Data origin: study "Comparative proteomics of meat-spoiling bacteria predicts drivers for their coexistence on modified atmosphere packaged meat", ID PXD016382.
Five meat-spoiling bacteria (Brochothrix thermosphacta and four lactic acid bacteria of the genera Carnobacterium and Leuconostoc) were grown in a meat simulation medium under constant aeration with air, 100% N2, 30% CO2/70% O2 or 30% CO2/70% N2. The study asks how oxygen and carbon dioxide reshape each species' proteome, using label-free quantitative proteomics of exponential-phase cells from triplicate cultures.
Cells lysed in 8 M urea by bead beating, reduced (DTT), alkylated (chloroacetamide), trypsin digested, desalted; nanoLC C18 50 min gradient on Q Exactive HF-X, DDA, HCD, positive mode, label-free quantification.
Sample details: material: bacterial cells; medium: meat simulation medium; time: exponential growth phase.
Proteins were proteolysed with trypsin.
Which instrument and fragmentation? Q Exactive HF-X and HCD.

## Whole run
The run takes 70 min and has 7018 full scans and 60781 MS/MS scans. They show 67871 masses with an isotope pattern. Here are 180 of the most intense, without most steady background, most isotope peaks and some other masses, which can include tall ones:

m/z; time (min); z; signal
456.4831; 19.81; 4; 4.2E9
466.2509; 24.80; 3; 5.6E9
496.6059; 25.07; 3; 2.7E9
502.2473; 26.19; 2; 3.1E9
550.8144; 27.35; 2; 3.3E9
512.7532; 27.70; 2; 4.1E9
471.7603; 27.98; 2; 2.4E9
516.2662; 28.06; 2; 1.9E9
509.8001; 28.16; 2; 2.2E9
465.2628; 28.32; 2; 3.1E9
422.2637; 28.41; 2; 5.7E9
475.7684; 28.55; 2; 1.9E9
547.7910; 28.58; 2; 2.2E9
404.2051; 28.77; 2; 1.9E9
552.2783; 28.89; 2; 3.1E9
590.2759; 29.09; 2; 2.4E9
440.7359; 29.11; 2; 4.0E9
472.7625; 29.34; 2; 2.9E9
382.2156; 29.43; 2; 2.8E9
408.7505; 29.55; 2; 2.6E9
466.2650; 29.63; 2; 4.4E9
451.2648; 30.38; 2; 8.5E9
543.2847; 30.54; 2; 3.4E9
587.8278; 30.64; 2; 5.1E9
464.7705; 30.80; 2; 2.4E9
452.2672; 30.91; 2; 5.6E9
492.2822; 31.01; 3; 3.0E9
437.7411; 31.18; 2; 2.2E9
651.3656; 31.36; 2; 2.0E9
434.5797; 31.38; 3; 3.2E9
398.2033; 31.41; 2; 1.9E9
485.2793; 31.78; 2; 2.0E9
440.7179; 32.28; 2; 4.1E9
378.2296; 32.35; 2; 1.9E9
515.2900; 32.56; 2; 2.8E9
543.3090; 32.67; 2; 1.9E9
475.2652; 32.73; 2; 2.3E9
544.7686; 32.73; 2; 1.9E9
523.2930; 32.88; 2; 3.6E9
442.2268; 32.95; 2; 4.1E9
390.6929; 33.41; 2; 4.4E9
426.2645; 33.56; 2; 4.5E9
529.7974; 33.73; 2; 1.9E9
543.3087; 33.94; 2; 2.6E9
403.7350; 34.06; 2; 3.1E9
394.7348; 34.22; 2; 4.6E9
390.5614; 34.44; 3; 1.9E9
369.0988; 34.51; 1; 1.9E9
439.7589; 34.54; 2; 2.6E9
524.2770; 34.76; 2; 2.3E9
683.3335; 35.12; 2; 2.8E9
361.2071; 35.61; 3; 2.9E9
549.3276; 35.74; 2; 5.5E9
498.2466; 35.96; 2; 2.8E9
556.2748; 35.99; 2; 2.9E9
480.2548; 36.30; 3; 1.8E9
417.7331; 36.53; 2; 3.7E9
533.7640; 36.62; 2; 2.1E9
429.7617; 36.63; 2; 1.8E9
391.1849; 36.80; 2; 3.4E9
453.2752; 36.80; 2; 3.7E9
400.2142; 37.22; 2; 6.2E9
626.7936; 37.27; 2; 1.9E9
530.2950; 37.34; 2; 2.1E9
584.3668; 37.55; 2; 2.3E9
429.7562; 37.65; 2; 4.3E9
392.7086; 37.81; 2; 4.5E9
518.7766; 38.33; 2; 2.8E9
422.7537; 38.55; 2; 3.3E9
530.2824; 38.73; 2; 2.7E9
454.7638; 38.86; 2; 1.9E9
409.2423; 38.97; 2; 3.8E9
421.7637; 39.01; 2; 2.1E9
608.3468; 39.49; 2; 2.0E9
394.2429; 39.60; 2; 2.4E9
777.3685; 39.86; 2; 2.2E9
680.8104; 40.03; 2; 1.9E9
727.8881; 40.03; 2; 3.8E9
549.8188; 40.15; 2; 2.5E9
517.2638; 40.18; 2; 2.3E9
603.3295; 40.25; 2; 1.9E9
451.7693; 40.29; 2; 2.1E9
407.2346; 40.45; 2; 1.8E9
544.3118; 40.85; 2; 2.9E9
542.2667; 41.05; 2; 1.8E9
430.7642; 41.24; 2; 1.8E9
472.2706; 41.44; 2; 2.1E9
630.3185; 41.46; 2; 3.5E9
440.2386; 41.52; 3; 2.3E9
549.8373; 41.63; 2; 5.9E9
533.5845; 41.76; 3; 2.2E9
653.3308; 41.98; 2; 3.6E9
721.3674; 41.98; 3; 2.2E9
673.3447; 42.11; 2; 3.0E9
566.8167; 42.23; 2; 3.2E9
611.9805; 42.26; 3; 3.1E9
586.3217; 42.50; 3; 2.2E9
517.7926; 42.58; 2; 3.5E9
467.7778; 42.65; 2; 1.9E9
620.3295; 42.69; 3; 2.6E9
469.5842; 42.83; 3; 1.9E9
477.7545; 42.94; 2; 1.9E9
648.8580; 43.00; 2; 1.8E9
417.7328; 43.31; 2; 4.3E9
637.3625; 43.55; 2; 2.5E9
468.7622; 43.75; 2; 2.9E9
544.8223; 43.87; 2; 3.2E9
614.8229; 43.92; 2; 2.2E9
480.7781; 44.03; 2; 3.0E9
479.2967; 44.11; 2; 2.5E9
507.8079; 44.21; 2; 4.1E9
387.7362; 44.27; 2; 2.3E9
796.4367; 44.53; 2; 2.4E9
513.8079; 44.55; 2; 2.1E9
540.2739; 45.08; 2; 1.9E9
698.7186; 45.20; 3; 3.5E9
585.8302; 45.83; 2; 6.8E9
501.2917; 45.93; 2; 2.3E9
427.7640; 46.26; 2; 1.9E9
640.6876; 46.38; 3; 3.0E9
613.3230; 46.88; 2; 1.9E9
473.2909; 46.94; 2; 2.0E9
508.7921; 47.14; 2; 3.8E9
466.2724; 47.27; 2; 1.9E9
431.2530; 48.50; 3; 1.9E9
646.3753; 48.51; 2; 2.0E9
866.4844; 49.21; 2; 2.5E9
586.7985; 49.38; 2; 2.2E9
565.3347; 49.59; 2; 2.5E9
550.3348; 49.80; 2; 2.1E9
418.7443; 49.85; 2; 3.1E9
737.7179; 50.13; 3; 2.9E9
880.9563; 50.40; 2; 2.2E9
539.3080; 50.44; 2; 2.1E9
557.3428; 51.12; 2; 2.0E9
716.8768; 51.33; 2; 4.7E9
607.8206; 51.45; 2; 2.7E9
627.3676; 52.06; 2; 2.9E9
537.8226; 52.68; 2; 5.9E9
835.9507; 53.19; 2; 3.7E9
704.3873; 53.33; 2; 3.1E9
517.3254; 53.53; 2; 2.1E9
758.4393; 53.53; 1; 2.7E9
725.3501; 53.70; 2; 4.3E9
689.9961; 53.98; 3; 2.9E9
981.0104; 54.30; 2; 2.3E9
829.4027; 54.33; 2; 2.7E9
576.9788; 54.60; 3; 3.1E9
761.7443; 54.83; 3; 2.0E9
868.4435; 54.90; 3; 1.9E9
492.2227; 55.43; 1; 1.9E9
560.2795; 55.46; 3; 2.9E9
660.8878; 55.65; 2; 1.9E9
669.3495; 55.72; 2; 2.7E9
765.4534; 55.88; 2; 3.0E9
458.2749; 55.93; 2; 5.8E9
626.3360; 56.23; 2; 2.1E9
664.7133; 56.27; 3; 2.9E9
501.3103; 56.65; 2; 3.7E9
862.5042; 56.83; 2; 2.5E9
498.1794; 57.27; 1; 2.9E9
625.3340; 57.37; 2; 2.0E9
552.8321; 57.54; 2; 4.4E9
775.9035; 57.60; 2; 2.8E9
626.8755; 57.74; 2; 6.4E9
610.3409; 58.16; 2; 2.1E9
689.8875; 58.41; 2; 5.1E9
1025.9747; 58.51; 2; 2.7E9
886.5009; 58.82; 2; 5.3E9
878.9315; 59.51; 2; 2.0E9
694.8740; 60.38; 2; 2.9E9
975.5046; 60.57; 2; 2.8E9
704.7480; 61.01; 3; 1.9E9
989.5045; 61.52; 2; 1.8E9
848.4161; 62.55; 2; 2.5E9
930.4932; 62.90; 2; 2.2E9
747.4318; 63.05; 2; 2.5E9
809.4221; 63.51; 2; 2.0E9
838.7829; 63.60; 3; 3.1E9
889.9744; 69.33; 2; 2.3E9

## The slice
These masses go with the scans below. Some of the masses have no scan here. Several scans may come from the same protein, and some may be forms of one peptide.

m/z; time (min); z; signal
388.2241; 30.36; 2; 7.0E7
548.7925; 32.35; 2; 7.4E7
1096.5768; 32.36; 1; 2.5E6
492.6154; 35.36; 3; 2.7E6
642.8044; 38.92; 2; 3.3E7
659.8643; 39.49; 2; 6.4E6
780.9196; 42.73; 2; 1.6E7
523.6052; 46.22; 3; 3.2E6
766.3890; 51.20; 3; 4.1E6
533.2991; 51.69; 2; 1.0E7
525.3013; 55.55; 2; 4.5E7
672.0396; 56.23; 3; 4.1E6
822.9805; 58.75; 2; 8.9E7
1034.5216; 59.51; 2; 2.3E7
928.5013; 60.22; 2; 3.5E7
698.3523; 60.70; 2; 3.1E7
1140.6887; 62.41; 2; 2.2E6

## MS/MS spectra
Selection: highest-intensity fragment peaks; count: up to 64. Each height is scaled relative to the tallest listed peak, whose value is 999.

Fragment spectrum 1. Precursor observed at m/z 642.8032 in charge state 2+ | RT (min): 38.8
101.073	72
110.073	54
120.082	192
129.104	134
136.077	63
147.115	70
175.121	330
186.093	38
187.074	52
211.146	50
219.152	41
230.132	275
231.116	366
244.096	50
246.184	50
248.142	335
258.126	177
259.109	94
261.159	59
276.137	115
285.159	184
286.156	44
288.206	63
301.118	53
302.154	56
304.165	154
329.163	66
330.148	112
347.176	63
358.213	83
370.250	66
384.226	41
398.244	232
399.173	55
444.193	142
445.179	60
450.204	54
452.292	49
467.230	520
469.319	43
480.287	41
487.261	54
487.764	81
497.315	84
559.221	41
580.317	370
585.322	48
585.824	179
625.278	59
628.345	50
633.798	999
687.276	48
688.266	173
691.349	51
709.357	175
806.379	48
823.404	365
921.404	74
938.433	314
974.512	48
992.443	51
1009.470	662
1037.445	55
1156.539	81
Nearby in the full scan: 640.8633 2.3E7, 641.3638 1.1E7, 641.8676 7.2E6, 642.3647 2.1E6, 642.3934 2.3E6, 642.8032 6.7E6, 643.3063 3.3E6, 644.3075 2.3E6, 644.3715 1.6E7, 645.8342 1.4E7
Rank 1: QFADNEIYER
Conf.: confident, 99%
Close rivals: none
Annotation: 633.798: precursor-H2O^2; 1009.470: y8; 467.230: y3; 580.317: y4; 823.404: y6; 248.142: a2; 175.121: y1; 938.433: y7; 120.082: F immonium; 258.126: b2-H2O; 709.357: y5; 688.266: b6-NH3; 304.165: y2; 444.193: b4-H2O; 276.137: b2; 330.148: b3-NH3; 259.109: b2-NH3; 1156.539: y9; 921.404: y7-NH3; 101.073: a1; 329.163: b3-H2O; 347.176: b3; 136.077: Y immonium; 445.179: b4-NH3; 450.204: y3-NH3; 301.118: int. ADN; 187.074: int. AD; 992.443: y8-NH3; 691.349: y5-H2O; 244.096: int. NE; 806.379: y6-NH3; 687.276: b6-H2O; 286.156: y2-H2O; 559.221: b5-NH3

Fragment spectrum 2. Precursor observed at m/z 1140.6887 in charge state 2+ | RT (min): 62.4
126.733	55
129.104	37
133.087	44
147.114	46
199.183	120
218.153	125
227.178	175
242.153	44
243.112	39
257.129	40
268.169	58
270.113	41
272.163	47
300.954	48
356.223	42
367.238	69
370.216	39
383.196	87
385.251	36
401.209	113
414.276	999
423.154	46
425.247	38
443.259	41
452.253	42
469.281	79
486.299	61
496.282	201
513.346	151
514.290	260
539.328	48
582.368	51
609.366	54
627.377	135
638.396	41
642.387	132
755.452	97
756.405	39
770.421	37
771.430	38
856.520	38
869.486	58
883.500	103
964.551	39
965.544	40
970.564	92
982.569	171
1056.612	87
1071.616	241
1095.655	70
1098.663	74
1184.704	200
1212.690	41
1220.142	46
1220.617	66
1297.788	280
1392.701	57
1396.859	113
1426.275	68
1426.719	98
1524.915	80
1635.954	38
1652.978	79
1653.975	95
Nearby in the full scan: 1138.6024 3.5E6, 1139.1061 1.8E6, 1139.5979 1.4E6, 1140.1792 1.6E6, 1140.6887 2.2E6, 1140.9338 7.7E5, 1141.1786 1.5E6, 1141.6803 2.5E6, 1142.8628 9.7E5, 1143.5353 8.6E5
Rank 1: LIESAIQQVIITNTIEVPVAK isolated at M+1
Conf.: confident, 99%
Close rivals: none
Annotation: 414.276: y4; 1297.788: y12; 514.290: b5; 1071.616: y10; 496.282: b5-H2O; 1184.704: y11; 227.178: b2; 982.569: b9; 513.346: y5; 627.377: b6; 642.387: y6; 218.153: y2; 199.183: a2; 1396.859: y13; 401.209: int. IESA; 883.500: b8; 1653.975: y15 iso1; 970.564: y9; 1524.915: y14; 1652.978: y15; 469.281: int. IQQV; 1095.655: b10; 367.238: int. VPVA; 486.299: a5; 268.169: int. PVA; 609.366: b6-H2O; 272.163: int. SAI; 147.114: y1; 242.153: int. IQ; 356.223: b3; 443.259: b4; 965.544: b9-NH3; 257.129: int. QQ; 964.551: b9-H2O; 370.216: int. IQQ; 856.520: y8; 1635.954: y15-NH3; 425.247: b4-H2O; 129.104: y1-H2O

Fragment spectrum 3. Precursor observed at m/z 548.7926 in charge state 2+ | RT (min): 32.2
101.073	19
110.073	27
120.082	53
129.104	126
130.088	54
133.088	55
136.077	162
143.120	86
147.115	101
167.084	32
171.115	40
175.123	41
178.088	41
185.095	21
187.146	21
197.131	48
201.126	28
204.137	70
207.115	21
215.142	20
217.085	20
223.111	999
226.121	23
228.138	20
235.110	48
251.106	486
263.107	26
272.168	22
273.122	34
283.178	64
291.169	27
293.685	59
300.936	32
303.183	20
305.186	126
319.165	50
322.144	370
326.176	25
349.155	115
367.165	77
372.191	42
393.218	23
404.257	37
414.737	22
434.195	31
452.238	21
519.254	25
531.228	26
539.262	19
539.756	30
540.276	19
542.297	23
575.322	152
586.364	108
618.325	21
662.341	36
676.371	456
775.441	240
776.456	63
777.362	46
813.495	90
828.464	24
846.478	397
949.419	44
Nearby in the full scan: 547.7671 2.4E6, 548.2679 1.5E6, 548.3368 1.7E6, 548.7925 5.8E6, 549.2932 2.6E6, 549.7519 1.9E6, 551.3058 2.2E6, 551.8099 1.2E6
Rank 1: SYAVTGNVTGK
Conf.: confident, 99%
Close rivals: none
Annotation: 223.111: a2; 251.106: b2; 676.371: y7; 846.478: y9; 322.144: b3; 775.441: y8; 136.077: Y immonium; 575.322: y6; 129.104: y1-H2O; 305.186: y3; 147.115: y1; 143.120: int. AV-CO; 204.137: y2; 130.088: y1-NH3; 235.110: int. YA; 372.191: int. VTGN; 171.115: int. AV; 404.257: y4; 273.122: int. TGN; 201.126: int. VT; 828.464: y9-H2O; 414.737: y9-H2O^2; 207.115: int. YA-CO; 540.276: precursor-NH3^2

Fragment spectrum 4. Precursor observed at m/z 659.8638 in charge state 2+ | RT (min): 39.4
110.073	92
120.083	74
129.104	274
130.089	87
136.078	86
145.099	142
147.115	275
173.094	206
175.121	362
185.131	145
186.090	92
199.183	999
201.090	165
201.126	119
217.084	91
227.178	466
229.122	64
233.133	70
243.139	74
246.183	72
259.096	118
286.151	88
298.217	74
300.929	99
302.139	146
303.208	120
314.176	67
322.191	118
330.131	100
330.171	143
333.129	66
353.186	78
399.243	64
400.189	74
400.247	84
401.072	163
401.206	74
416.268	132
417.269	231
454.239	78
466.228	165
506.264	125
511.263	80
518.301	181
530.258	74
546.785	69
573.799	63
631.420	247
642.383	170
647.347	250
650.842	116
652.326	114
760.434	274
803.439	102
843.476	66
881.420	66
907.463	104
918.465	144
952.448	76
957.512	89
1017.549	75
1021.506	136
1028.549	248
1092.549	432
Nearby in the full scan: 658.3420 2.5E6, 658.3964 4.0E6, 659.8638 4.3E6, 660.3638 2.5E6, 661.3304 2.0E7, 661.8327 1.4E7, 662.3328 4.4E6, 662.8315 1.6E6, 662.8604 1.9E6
Rank 1: LIANM[+15.9949]LESQGVK
Conf.: confident, 99%
Close rivals: none
Annotation: 199.183: a2; 227.178: b2; 1092.549: y10; 147.115: y1; 129.104: y1-H2O; 760.434: y7; 647.347: y6; 1028.549: y10-CH4SO; 518.301: y5; 330.171: int. LES; 1021.506: y9; 303.208: y3; 907.463: y8; 957.512: y9-CH4SO; 130.089: y1-NH3; 511.263: y9^2; 454.239: y8^2; 298.217: b3; 246.183: y2; 546.785: y10^2; 333.129: int. ANM[+15.9949]

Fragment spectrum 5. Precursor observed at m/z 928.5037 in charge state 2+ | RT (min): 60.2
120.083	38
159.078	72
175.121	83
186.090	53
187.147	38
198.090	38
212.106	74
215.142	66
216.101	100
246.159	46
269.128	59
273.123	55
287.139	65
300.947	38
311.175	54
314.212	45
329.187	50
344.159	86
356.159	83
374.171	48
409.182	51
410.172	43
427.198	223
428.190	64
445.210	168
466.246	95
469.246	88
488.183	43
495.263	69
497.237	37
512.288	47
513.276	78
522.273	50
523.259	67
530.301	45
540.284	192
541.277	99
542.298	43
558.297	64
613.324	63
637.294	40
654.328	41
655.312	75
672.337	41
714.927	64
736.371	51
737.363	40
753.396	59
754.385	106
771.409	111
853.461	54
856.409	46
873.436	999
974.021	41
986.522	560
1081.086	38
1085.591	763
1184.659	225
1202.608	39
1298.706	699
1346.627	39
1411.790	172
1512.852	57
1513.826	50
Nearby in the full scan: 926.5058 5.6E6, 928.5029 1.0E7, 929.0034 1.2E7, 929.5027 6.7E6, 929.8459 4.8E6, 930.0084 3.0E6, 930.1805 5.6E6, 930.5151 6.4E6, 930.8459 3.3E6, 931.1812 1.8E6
Rank 1: ASANTINVVLPYFGYAR
Conf.: confident, 99%
Close rivals: none
Annotation: 873.436: y7; 1085.591: y9; 1298.706: y11; 986.522: y8; 1184.659: y10; 427.198: b5-H2O; 540.284: b6-H2O; 1411.790: y12; 445.210: b5; 771.409: b8; 754.385: b8-NH3; 216.101: int. NT; 466.246: y4; 344.159: b4; 175.121: y1; 655.312: b7-NH3; 212.106: b3-H2O; 159.078: b2; 215.142: int. TI; 287.139: int. ANT; 558.297: b6; 269.128: int. ANT-H2O; 753.396: b8-H2O; 1512.852: y13; 273.123: int. SAN; 311.175: int. NTI-H2O; 186.090: int. AN; 329.187: int. NTI; 374.171: int. SANT; 246.159: y2; 856.409: y7-NH3; 530.301: a6; 672.337: b7; 654.328: b7-H2O; 187.147: int. TI-CO; 120.083: F immonium; 198.090: int. NT-H2O

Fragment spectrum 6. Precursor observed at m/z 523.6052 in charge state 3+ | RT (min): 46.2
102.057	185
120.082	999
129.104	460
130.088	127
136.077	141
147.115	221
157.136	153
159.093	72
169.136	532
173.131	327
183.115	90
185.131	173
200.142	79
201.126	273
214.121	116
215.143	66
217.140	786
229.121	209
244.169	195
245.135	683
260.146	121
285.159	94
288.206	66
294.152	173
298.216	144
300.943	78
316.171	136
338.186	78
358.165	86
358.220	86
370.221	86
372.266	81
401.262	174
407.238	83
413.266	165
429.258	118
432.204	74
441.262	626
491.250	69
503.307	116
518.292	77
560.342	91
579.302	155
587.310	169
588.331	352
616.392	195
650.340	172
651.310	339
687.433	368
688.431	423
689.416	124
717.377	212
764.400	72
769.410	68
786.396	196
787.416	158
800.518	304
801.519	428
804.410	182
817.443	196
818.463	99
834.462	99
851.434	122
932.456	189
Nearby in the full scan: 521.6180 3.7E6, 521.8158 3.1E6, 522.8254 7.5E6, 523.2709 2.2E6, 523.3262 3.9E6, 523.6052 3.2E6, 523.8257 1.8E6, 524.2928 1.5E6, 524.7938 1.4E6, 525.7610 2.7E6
Rank 1: RVNAFESIEDIM[+15.9949]K isolated at M+1
Conf.: confident, 99%
Close rivals: none
Annotation: 120.082: F immonium; 441.262: b4; 129.104: y1-H2O; 588.331: b5; 651.310: y5; 147.115: y1; 717.377: b6; 786.396: b7-H2O; 102.057: E immonium; 804.410: b7; 294.152: y2; 587.310: y5-CH4SO; 413.266: a4; 130.088: y1-NH3; 851.434: y7; 285.159: int. VNA; 560.342: a5; 358.165: int. IED; 370.221: b3; 407.238: y3; 764.400: y6

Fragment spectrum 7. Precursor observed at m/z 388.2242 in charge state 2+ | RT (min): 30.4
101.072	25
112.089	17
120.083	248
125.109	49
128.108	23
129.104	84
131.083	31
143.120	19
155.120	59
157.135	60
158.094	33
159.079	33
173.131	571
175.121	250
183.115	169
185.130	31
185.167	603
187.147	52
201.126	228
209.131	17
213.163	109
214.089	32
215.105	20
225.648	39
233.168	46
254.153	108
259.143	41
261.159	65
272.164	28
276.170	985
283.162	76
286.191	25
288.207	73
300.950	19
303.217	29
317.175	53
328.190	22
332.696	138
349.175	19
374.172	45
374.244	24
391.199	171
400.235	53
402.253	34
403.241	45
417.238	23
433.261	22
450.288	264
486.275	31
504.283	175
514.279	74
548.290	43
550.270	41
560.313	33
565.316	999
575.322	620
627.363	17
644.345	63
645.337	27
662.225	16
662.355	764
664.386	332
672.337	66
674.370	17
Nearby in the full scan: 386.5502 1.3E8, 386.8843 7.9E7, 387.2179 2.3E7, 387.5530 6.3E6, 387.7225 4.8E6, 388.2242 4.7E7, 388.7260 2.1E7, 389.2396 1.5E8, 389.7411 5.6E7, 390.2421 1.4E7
Rank 1: LSAIDTR
Conf.: fairly confident, 95%
Close rivals: none
Annotation: 276.170: y2; 662.355: y6; 575.322: y5; 173.131: a2; 175.121: y1; 201.126: b2; 504.283: y4; 391.199: y3; 183.115: b2-H2O; 254.153: b3-H2O; 644.345: y6-H2O; 157.135: int. AI-CO; 374.172: y3-NH3; 259.143: y2-NH3; 159.079: int. SA; 158.094: y1-NH3; 131.083: int. SA-CO; 486.275: y4-H2O; 185.130: int. AI; 272.164: b3; 112.089: R-NH3 immonium

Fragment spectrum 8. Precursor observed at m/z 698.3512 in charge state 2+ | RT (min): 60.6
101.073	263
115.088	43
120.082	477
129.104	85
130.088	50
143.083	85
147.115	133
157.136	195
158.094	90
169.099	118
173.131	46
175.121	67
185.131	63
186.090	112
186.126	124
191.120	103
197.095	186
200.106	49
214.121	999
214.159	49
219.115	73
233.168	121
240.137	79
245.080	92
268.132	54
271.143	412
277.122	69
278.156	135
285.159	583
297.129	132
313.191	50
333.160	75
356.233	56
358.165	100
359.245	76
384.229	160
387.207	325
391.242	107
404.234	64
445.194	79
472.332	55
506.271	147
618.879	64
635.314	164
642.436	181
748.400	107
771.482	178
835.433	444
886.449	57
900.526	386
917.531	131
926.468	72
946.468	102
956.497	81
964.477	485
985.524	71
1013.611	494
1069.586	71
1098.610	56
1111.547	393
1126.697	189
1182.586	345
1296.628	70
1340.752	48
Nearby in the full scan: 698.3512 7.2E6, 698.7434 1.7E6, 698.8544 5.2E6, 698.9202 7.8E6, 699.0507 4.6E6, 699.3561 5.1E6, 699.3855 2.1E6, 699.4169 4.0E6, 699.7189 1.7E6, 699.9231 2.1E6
Rank 1: VNAFESIEDIMK
Conf.: confident, 99%
Close rivals: none
Annotation: 214.121: b2; 285.159: b3; 964.477: y8; 120.082: F immonium; 835.433: y7; 1111.547: y9; 1182.586: y10; 197.095: b2-NH3; 635.314: y5; 506.271: y4; 278.156: y2; 147.115: y1; 186.126: a2; 186.090: int. NA; 748.400: y6; 391.242: y3; 191.120: int. AF-CO; 946.468: y8-H2O; 358.165: int. IED; 245.080: int. ED; 158.094: int. NA-CO; 129.104: y1-H2O; 333.160: int. NAF; 219.115: int. AF; 1296.628: y11; 277.122: int. FE; 268.132: b3-NH3; 130.088: y1-NH3
Likely interfering peptide: AAQILEEGLLALR/2 at m/z 698.92, with 143.083: b2; 175.121: y1; 271.143: b3; 359.245: y3; 384.229: b4; 472.332: y4; 642.436: y6; 771.482: y7; 900.526: y8; 1013.611: y9; 1126.697: y10

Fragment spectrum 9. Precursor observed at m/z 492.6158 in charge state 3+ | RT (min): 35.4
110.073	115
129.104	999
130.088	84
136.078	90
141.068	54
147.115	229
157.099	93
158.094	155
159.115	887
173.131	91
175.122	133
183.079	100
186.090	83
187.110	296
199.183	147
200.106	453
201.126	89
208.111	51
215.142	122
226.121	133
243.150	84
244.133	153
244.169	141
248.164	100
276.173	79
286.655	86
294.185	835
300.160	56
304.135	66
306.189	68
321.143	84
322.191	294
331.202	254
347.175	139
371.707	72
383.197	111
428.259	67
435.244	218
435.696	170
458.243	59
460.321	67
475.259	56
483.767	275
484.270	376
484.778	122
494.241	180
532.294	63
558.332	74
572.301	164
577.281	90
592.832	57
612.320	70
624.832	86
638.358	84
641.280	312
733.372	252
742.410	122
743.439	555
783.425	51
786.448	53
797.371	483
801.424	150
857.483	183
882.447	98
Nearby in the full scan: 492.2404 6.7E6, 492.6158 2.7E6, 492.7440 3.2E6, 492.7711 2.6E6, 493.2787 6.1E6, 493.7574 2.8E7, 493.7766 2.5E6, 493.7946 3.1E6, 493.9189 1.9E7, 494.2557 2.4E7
Rank 1: unidentified

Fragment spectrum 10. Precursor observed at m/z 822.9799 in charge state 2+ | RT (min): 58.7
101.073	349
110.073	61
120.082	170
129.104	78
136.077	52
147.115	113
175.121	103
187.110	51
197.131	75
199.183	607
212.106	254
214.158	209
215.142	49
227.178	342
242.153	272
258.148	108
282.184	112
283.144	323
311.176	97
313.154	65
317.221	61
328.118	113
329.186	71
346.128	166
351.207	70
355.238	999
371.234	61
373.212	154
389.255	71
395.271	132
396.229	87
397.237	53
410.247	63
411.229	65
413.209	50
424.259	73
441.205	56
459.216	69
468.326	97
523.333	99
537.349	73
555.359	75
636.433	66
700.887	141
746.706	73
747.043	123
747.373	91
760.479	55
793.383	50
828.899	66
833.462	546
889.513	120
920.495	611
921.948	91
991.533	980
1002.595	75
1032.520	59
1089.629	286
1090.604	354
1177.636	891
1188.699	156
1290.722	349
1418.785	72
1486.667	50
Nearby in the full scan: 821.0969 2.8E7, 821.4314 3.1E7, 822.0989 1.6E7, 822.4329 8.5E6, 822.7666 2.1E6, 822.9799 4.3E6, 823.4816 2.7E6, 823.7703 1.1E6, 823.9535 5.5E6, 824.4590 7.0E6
Rank 1: LIQISVASPFAETIR
Conf.: confident, 99%
Close rivals: none
Annotation: 355.238: b3; 991.533: y9; 1177.636: y11; 920.495: y8; 199.183: a2; 833.462: y7; 1090.604: y10; 101.073: Q immonium; 1290.722: y12; 227.178: b2; 242.153: int. IQ; 214.158: int. IQ-CO; 120.082: F immonium; 700.887: y13-H2O^2; 258.148: int. SVA; 175.121: y1; 311.176: int. QIS-H2O; 468.326: b4; 197.131: int. TI-H2O; 555.359: b5; 537.349: b5-H2O; 1418.785: y13; 329.186: int. QIS; 389.255: y3; 371.234: int. ISVA; 187.110: int. SV; 215.142: int. TI

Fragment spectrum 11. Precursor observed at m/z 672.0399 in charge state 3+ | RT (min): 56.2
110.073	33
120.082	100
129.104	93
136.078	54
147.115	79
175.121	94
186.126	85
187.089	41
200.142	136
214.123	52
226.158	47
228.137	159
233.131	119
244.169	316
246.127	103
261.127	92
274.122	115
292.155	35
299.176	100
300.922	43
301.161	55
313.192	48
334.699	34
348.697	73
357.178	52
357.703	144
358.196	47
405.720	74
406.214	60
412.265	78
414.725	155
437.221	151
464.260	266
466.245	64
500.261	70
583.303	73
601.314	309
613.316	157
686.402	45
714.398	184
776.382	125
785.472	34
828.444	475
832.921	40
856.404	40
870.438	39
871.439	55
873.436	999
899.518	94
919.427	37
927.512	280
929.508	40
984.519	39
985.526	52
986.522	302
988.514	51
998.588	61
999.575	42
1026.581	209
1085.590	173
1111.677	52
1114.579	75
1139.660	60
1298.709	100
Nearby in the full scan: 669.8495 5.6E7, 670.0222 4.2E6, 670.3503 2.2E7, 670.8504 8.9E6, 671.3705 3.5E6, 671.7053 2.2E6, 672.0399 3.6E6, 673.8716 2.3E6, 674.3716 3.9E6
Rank 1: RASANTINVVLPYFGYAR isolated at M+2
Conf.: confident, 99%
Close rivals: none
Annotation: 873.436: y7; 828.444: b8; 601.314: b6; 986.522: y8; 927.512: b9; 464.260: b9^2; 1026.581: b10; 714.398: b7; 1085.590: y9; 228.137: int. IN; 613.316: y5; 414.725: b8^2; 437.221: y7^2; 357.703: b7^2; 200.142: int. IN-CO; 776.382: y6; 233.131: int. PY-CO; 1298.709: y11; 120.082: F immonium; 175.121: y1; 899.518: a9; 261.127: int. PY; 186.126: int. NV-CO; 405.720: b8-H2O^2; 348.697: b7-H2O^2; 583.303: b6-H2O; 500.261: b5; 466.245: y4; 998.588: a10; 1139.660: b11; 406.214: b8-NH3^2; 301.161: b6^2; 136.078: Y immonium; 214.123: int. NV; 1111.677: a11; 313.192: int. NVV; 686.402: a7; 856.404: y7-NH3; 292.155: b6-H2O^2

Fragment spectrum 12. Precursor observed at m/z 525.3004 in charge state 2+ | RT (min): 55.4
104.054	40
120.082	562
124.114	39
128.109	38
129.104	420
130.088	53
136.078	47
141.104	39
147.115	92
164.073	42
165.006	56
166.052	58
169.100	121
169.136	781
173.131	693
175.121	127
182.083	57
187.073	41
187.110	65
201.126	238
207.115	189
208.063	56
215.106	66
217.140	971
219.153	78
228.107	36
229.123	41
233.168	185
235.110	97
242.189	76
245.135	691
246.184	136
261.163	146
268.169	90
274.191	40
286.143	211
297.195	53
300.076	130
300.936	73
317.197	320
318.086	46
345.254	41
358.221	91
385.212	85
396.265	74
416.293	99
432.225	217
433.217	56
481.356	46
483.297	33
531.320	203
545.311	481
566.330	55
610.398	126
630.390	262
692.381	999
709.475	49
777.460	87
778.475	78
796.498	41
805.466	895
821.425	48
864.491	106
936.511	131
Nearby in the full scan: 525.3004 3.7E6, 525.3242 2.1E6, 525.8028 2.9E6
Rank 1: LMIFIDAAR
Conf.: confident, 99%
Close rivals: none
Annotation: 692.381: y6; 217.140: a2; 805.466: y7; 245.135: b2; 120.082: F immonium; 545.311: y5; 317.197: y3; 432.225: y4; 233.168: int. IF-CO; 261.163: int. IF; 936.511: y8; 175.121: y1; 358.221: b3; 187.073: int. DA; 229.123: int. ID; 104.054: M immonium
Likely interfering peptide: SIIKPAVSFVDAVVK/3 at m/z 524.99, with 147.115: y1; 201.126: b2; 246.184: y2; 345.254: y3; 416.293: y4; 531.320: y5; 610.398: b6; 630.390: y6; 709.475: b7; 777.460: y7; 796.498: b8; 864.491: y8

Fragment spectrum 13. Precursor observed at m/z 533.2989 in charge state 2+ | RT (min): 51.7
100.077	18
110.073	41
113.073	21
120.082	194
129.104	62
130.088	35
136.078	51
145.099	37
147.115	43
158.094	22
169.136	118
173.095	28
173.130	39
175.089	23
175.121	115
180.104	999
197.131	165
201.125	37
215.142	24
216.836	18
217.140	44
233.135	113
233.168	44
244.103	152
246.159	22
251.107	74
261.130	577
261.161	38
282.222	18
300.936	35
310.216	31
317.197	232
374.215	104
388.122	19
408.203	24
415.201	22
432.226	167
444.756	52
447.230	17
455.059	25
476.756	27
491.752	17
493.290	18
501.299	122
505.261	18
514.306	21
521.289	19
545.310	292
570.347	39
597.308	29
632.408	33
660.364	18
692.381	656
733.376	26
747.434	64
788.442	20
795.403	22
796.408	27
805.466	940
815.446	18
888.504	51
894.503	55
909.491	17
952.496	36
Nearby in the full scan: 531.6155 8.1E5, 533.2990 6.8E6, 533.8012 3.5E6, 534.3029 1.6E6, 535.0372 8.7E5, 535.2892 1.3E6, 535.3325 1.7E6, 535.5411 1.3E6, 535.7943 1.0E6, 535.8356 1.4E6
Compared with scan 12, the neutral mass is about 16.00 Da heavier. The peaks in common include scan 12's y1, y3, y4, y5, y6 and y7. Shifted by that mass: scan 12's b2 to 261.130, b3 to 374.215, y8 to 952.496.
Rank 1: LM[+15.9949]IFIDAAR
Conf.: confident, 99%
Close rivals: none
Annotation: 805.466: y7; 692.381: y6; 261.130: b2; 545.310: y5; 317.197: y3; 120.082: F immonium; 432.226: y4; 197.131: b2-CH4SO; 501.299: precursor-CH4SO^2; 175.121: y1; 233.135: a2; 374.215: b3; 444.756: y8-CH4SO^2; 888.504: y8-CH4SO; 233.168: int. IF-CO; 261.161: int. IF; 952.496: y8; 310.216: b3-CH4SO; 476.756: y8^2; 408.203: int. M[+15.9949]IF; 415.201: y4-NH3; 158.094: y1-NH3; 246.159: y2; 788.442: y7-NH3; 521.289: b4; 493.290: a4; 447.230: int. FIDA

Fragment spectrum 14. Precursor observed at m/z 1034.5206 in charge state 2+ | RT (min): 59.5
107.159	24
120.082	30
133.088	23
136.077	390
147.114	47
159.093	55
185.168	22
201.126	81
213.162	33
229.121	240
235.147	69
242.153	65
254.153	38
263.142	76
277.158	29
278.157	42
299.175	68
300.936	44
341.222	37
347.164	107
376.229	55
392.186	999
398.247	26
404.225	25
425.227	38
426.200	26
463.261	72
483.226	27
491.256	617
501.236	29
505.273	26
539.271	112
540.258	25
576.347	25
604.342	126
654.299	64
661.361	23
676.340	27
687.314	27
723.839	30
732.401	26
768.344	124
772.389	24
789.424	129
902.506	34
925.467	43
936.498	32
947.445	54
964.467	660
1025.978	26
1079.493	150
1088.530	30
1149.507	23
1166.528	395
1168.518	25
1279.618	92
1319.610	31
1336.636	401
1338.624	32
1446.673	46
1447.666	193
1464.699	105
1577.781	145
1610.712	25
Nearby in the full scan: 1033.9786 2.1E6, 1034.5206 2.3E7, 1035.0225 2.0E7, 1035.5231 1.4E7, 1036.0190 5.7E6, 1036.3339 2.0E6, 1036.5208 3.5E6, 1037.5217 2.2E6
Rank 1: DLYVIQGISDPVNDNFMK
Conf.: confident, 99%
Close rivals: none
Annotation: 392.186: b3; 964.467: y8; 491.256: b4; 1336.636: y12; 1166.528: y10; 136.077: Y immonium; 229.121: b2; 1447.666: y13-NH3; 1079.493: y9; 1577.781: y14; 789.424: b7; 604.342: b5; 768.344: y6; 539.271: y4; 1464.699: y13; 1279.618: y11; 201.126: a2; 263.142: int. YV; 463.261: a4; 235.147: int. YV-CO; 299.175: int. IQG; 242.153: int. IQ; 654.299: y5; 376.229: int. LYV; 947.445: y8-NH3; 147.114: y1; 1446.673: y13-H2O; 278.157: y2; 425.227: y3; 341.222: int. VIQ; 902.506: b8; 213.162: int. VI; 1319.610: y12-NH3; 120.082: F immonium; 277.158: int. LY; 687.314: int. PVNDNF; 426.200: int. DPVN; 732.401: b6; 398.247: int. VIQG; 576.347: a5; 1149.507: y10-NH3; 185.168: int. VI-CO

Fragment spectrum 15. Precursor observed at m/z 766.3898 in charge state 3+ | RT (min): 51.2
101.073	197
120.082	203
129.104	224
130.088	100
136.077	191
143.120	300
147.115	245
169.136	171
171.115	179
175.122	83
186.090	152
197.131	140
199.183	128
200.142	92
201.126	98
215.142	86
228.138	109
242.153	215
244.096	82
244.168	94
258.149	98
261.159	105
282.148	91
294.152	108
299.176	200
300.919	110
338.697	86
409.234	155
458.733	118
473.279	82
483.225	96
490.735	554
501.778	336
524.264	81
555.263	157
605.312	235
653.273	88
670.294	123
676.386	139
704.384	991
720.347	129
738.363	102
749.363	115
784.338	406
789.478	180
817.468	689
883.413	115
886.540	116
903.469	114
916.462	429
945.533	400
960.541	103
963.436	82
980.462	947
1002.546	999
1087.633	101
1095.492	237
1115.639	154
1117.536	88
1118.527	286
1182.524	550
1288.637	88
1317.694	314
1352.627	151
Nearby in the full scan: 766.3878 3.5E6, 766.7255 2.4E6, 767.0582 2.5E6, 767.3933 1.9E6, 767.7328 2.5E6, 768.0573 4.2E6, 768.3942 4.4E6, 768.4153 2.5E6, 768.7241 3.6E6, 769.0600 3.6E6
Rank 1: GRDLYVIQGISDPVNDNFM[+15.9949]K
Conf.: confident, 99%
Close rivals: none
Annotation: 1002.546: b9; 704.384: b6; 980.462: y8; 817.468: b7; 490.735: y8^2; 1182.524: y10; 916.462: y8-CH4SO; 784.338: y6; 945.533: b8; 501.778: b9^2; 1317.694: b12; 143.120: int. GI-CO; 1118.527: y10-CH4SO; 147.115: y1; 1095.492: y9; 605.312: b5; 129.104: y1-H2O; 242.153: int. IQ; 120.082: F immonium; 299.176: int. IQG; 101.073: Q immonium; 136.077: Y immonium; 171.115: int. GI; 169.136: int. PV-CO; 555.263: y4; 409.234: b7^2; 1115.639: b10; 186.090: int. QG; 1352.627: y12; 197.131: int. PV; 676.386: a6; 670.294: y5; 458.733: y8-CH4SO^2; 883.413: y7; 294.152: y2; 1087.633: a10; 130.088: y1-NH3; 258.149: int. GIS; 201.126: int. IS; 653.273: y5-NH3; 1288.637: y12-CH4SO; 963.436: y8-NH3

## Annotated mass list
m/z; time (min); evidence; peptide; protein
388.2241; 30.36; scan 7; LSAIDTR; ribose-phosphate diphosphokinase (A0ABS7V5K1)
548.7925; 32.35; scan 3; SYAVTGNVTGK; ribose-phosphate diphosphokinase (A0ABS7V5K1)
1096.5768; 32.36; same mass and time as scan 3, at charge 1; SYAVTGNVTGK; ribose-phosphate diphosphokinase (A0ABS7V5K1)
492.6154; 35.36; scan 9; unassigned; -
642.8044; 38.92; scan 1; QFADNEIYER; ribose-phosphate diphosphokinase (A0ABS7V5K1)
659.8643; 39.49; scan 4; LIANM[+15.9949]LESQGVK; ribose-phosphate diphosphokinase (A0ABS7V5K1)
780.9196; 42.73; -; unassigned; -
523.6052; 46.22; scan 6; RVNAFESIEDIM[+15.9949]K isolated at M+1; ribose-phosphate diphosphokinase (A0ABS7V5K1)
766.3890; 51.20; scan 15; GRDLYVIQGISDPVNDNFM[+15.9949]K; ribose-phosphate diphosphokinase (A0ABS7V5K1)
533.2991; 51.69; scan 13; LM[+15.9949]IFIDAAR; ribose-phosphate diphosphokinase (A0ABS7V5K1)
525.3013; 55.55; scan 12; LMIFIDAAR; ribose-phosphate diphosphokinase (A0ABS7V5K1)
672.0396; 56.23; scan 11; RASANTINVVLPYFGYAR isolated at M+2; ribose-phosphate diphosphokinase (A0ABS7V5K1)
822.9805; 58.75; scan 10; LIQISVASPFAETIR; ribose-phosphate diphosphokinase (A0ABS7V5K1)
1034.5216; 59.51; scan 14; DLYVIQGISDPVNDNFMK; ribose-phosphate diphosphokinase (A0ABS7V5K1)
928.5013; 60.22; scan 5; ASANTINVVLPYFGYAR; ribose-phosphate diphosphokinase (A0ABS7V5K1)
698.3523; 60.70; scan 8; VNAFESIEDIMK; ribose-phosphate diphosphokinase (A0ABS7V5K1)
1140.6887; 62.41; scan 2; LIESAIQQVIITNTIEVPVAK isolated at M+1; ribose-phosphate diphosphokinase (A0ABS7V5K1)

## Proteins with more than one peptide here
- Scans 1, 2, 3, 4, 5, 6, 7, 8, 10, 11, 12, 13, 14 and 15: 13 peptides of ribose-phosphate diphosphokinase (KIJ07_08250, A0ABS7V5K1). These scans cover residues 29-45, 52-98, 113-124, 206-216, 263-283 and 288-315 of its 324 residues.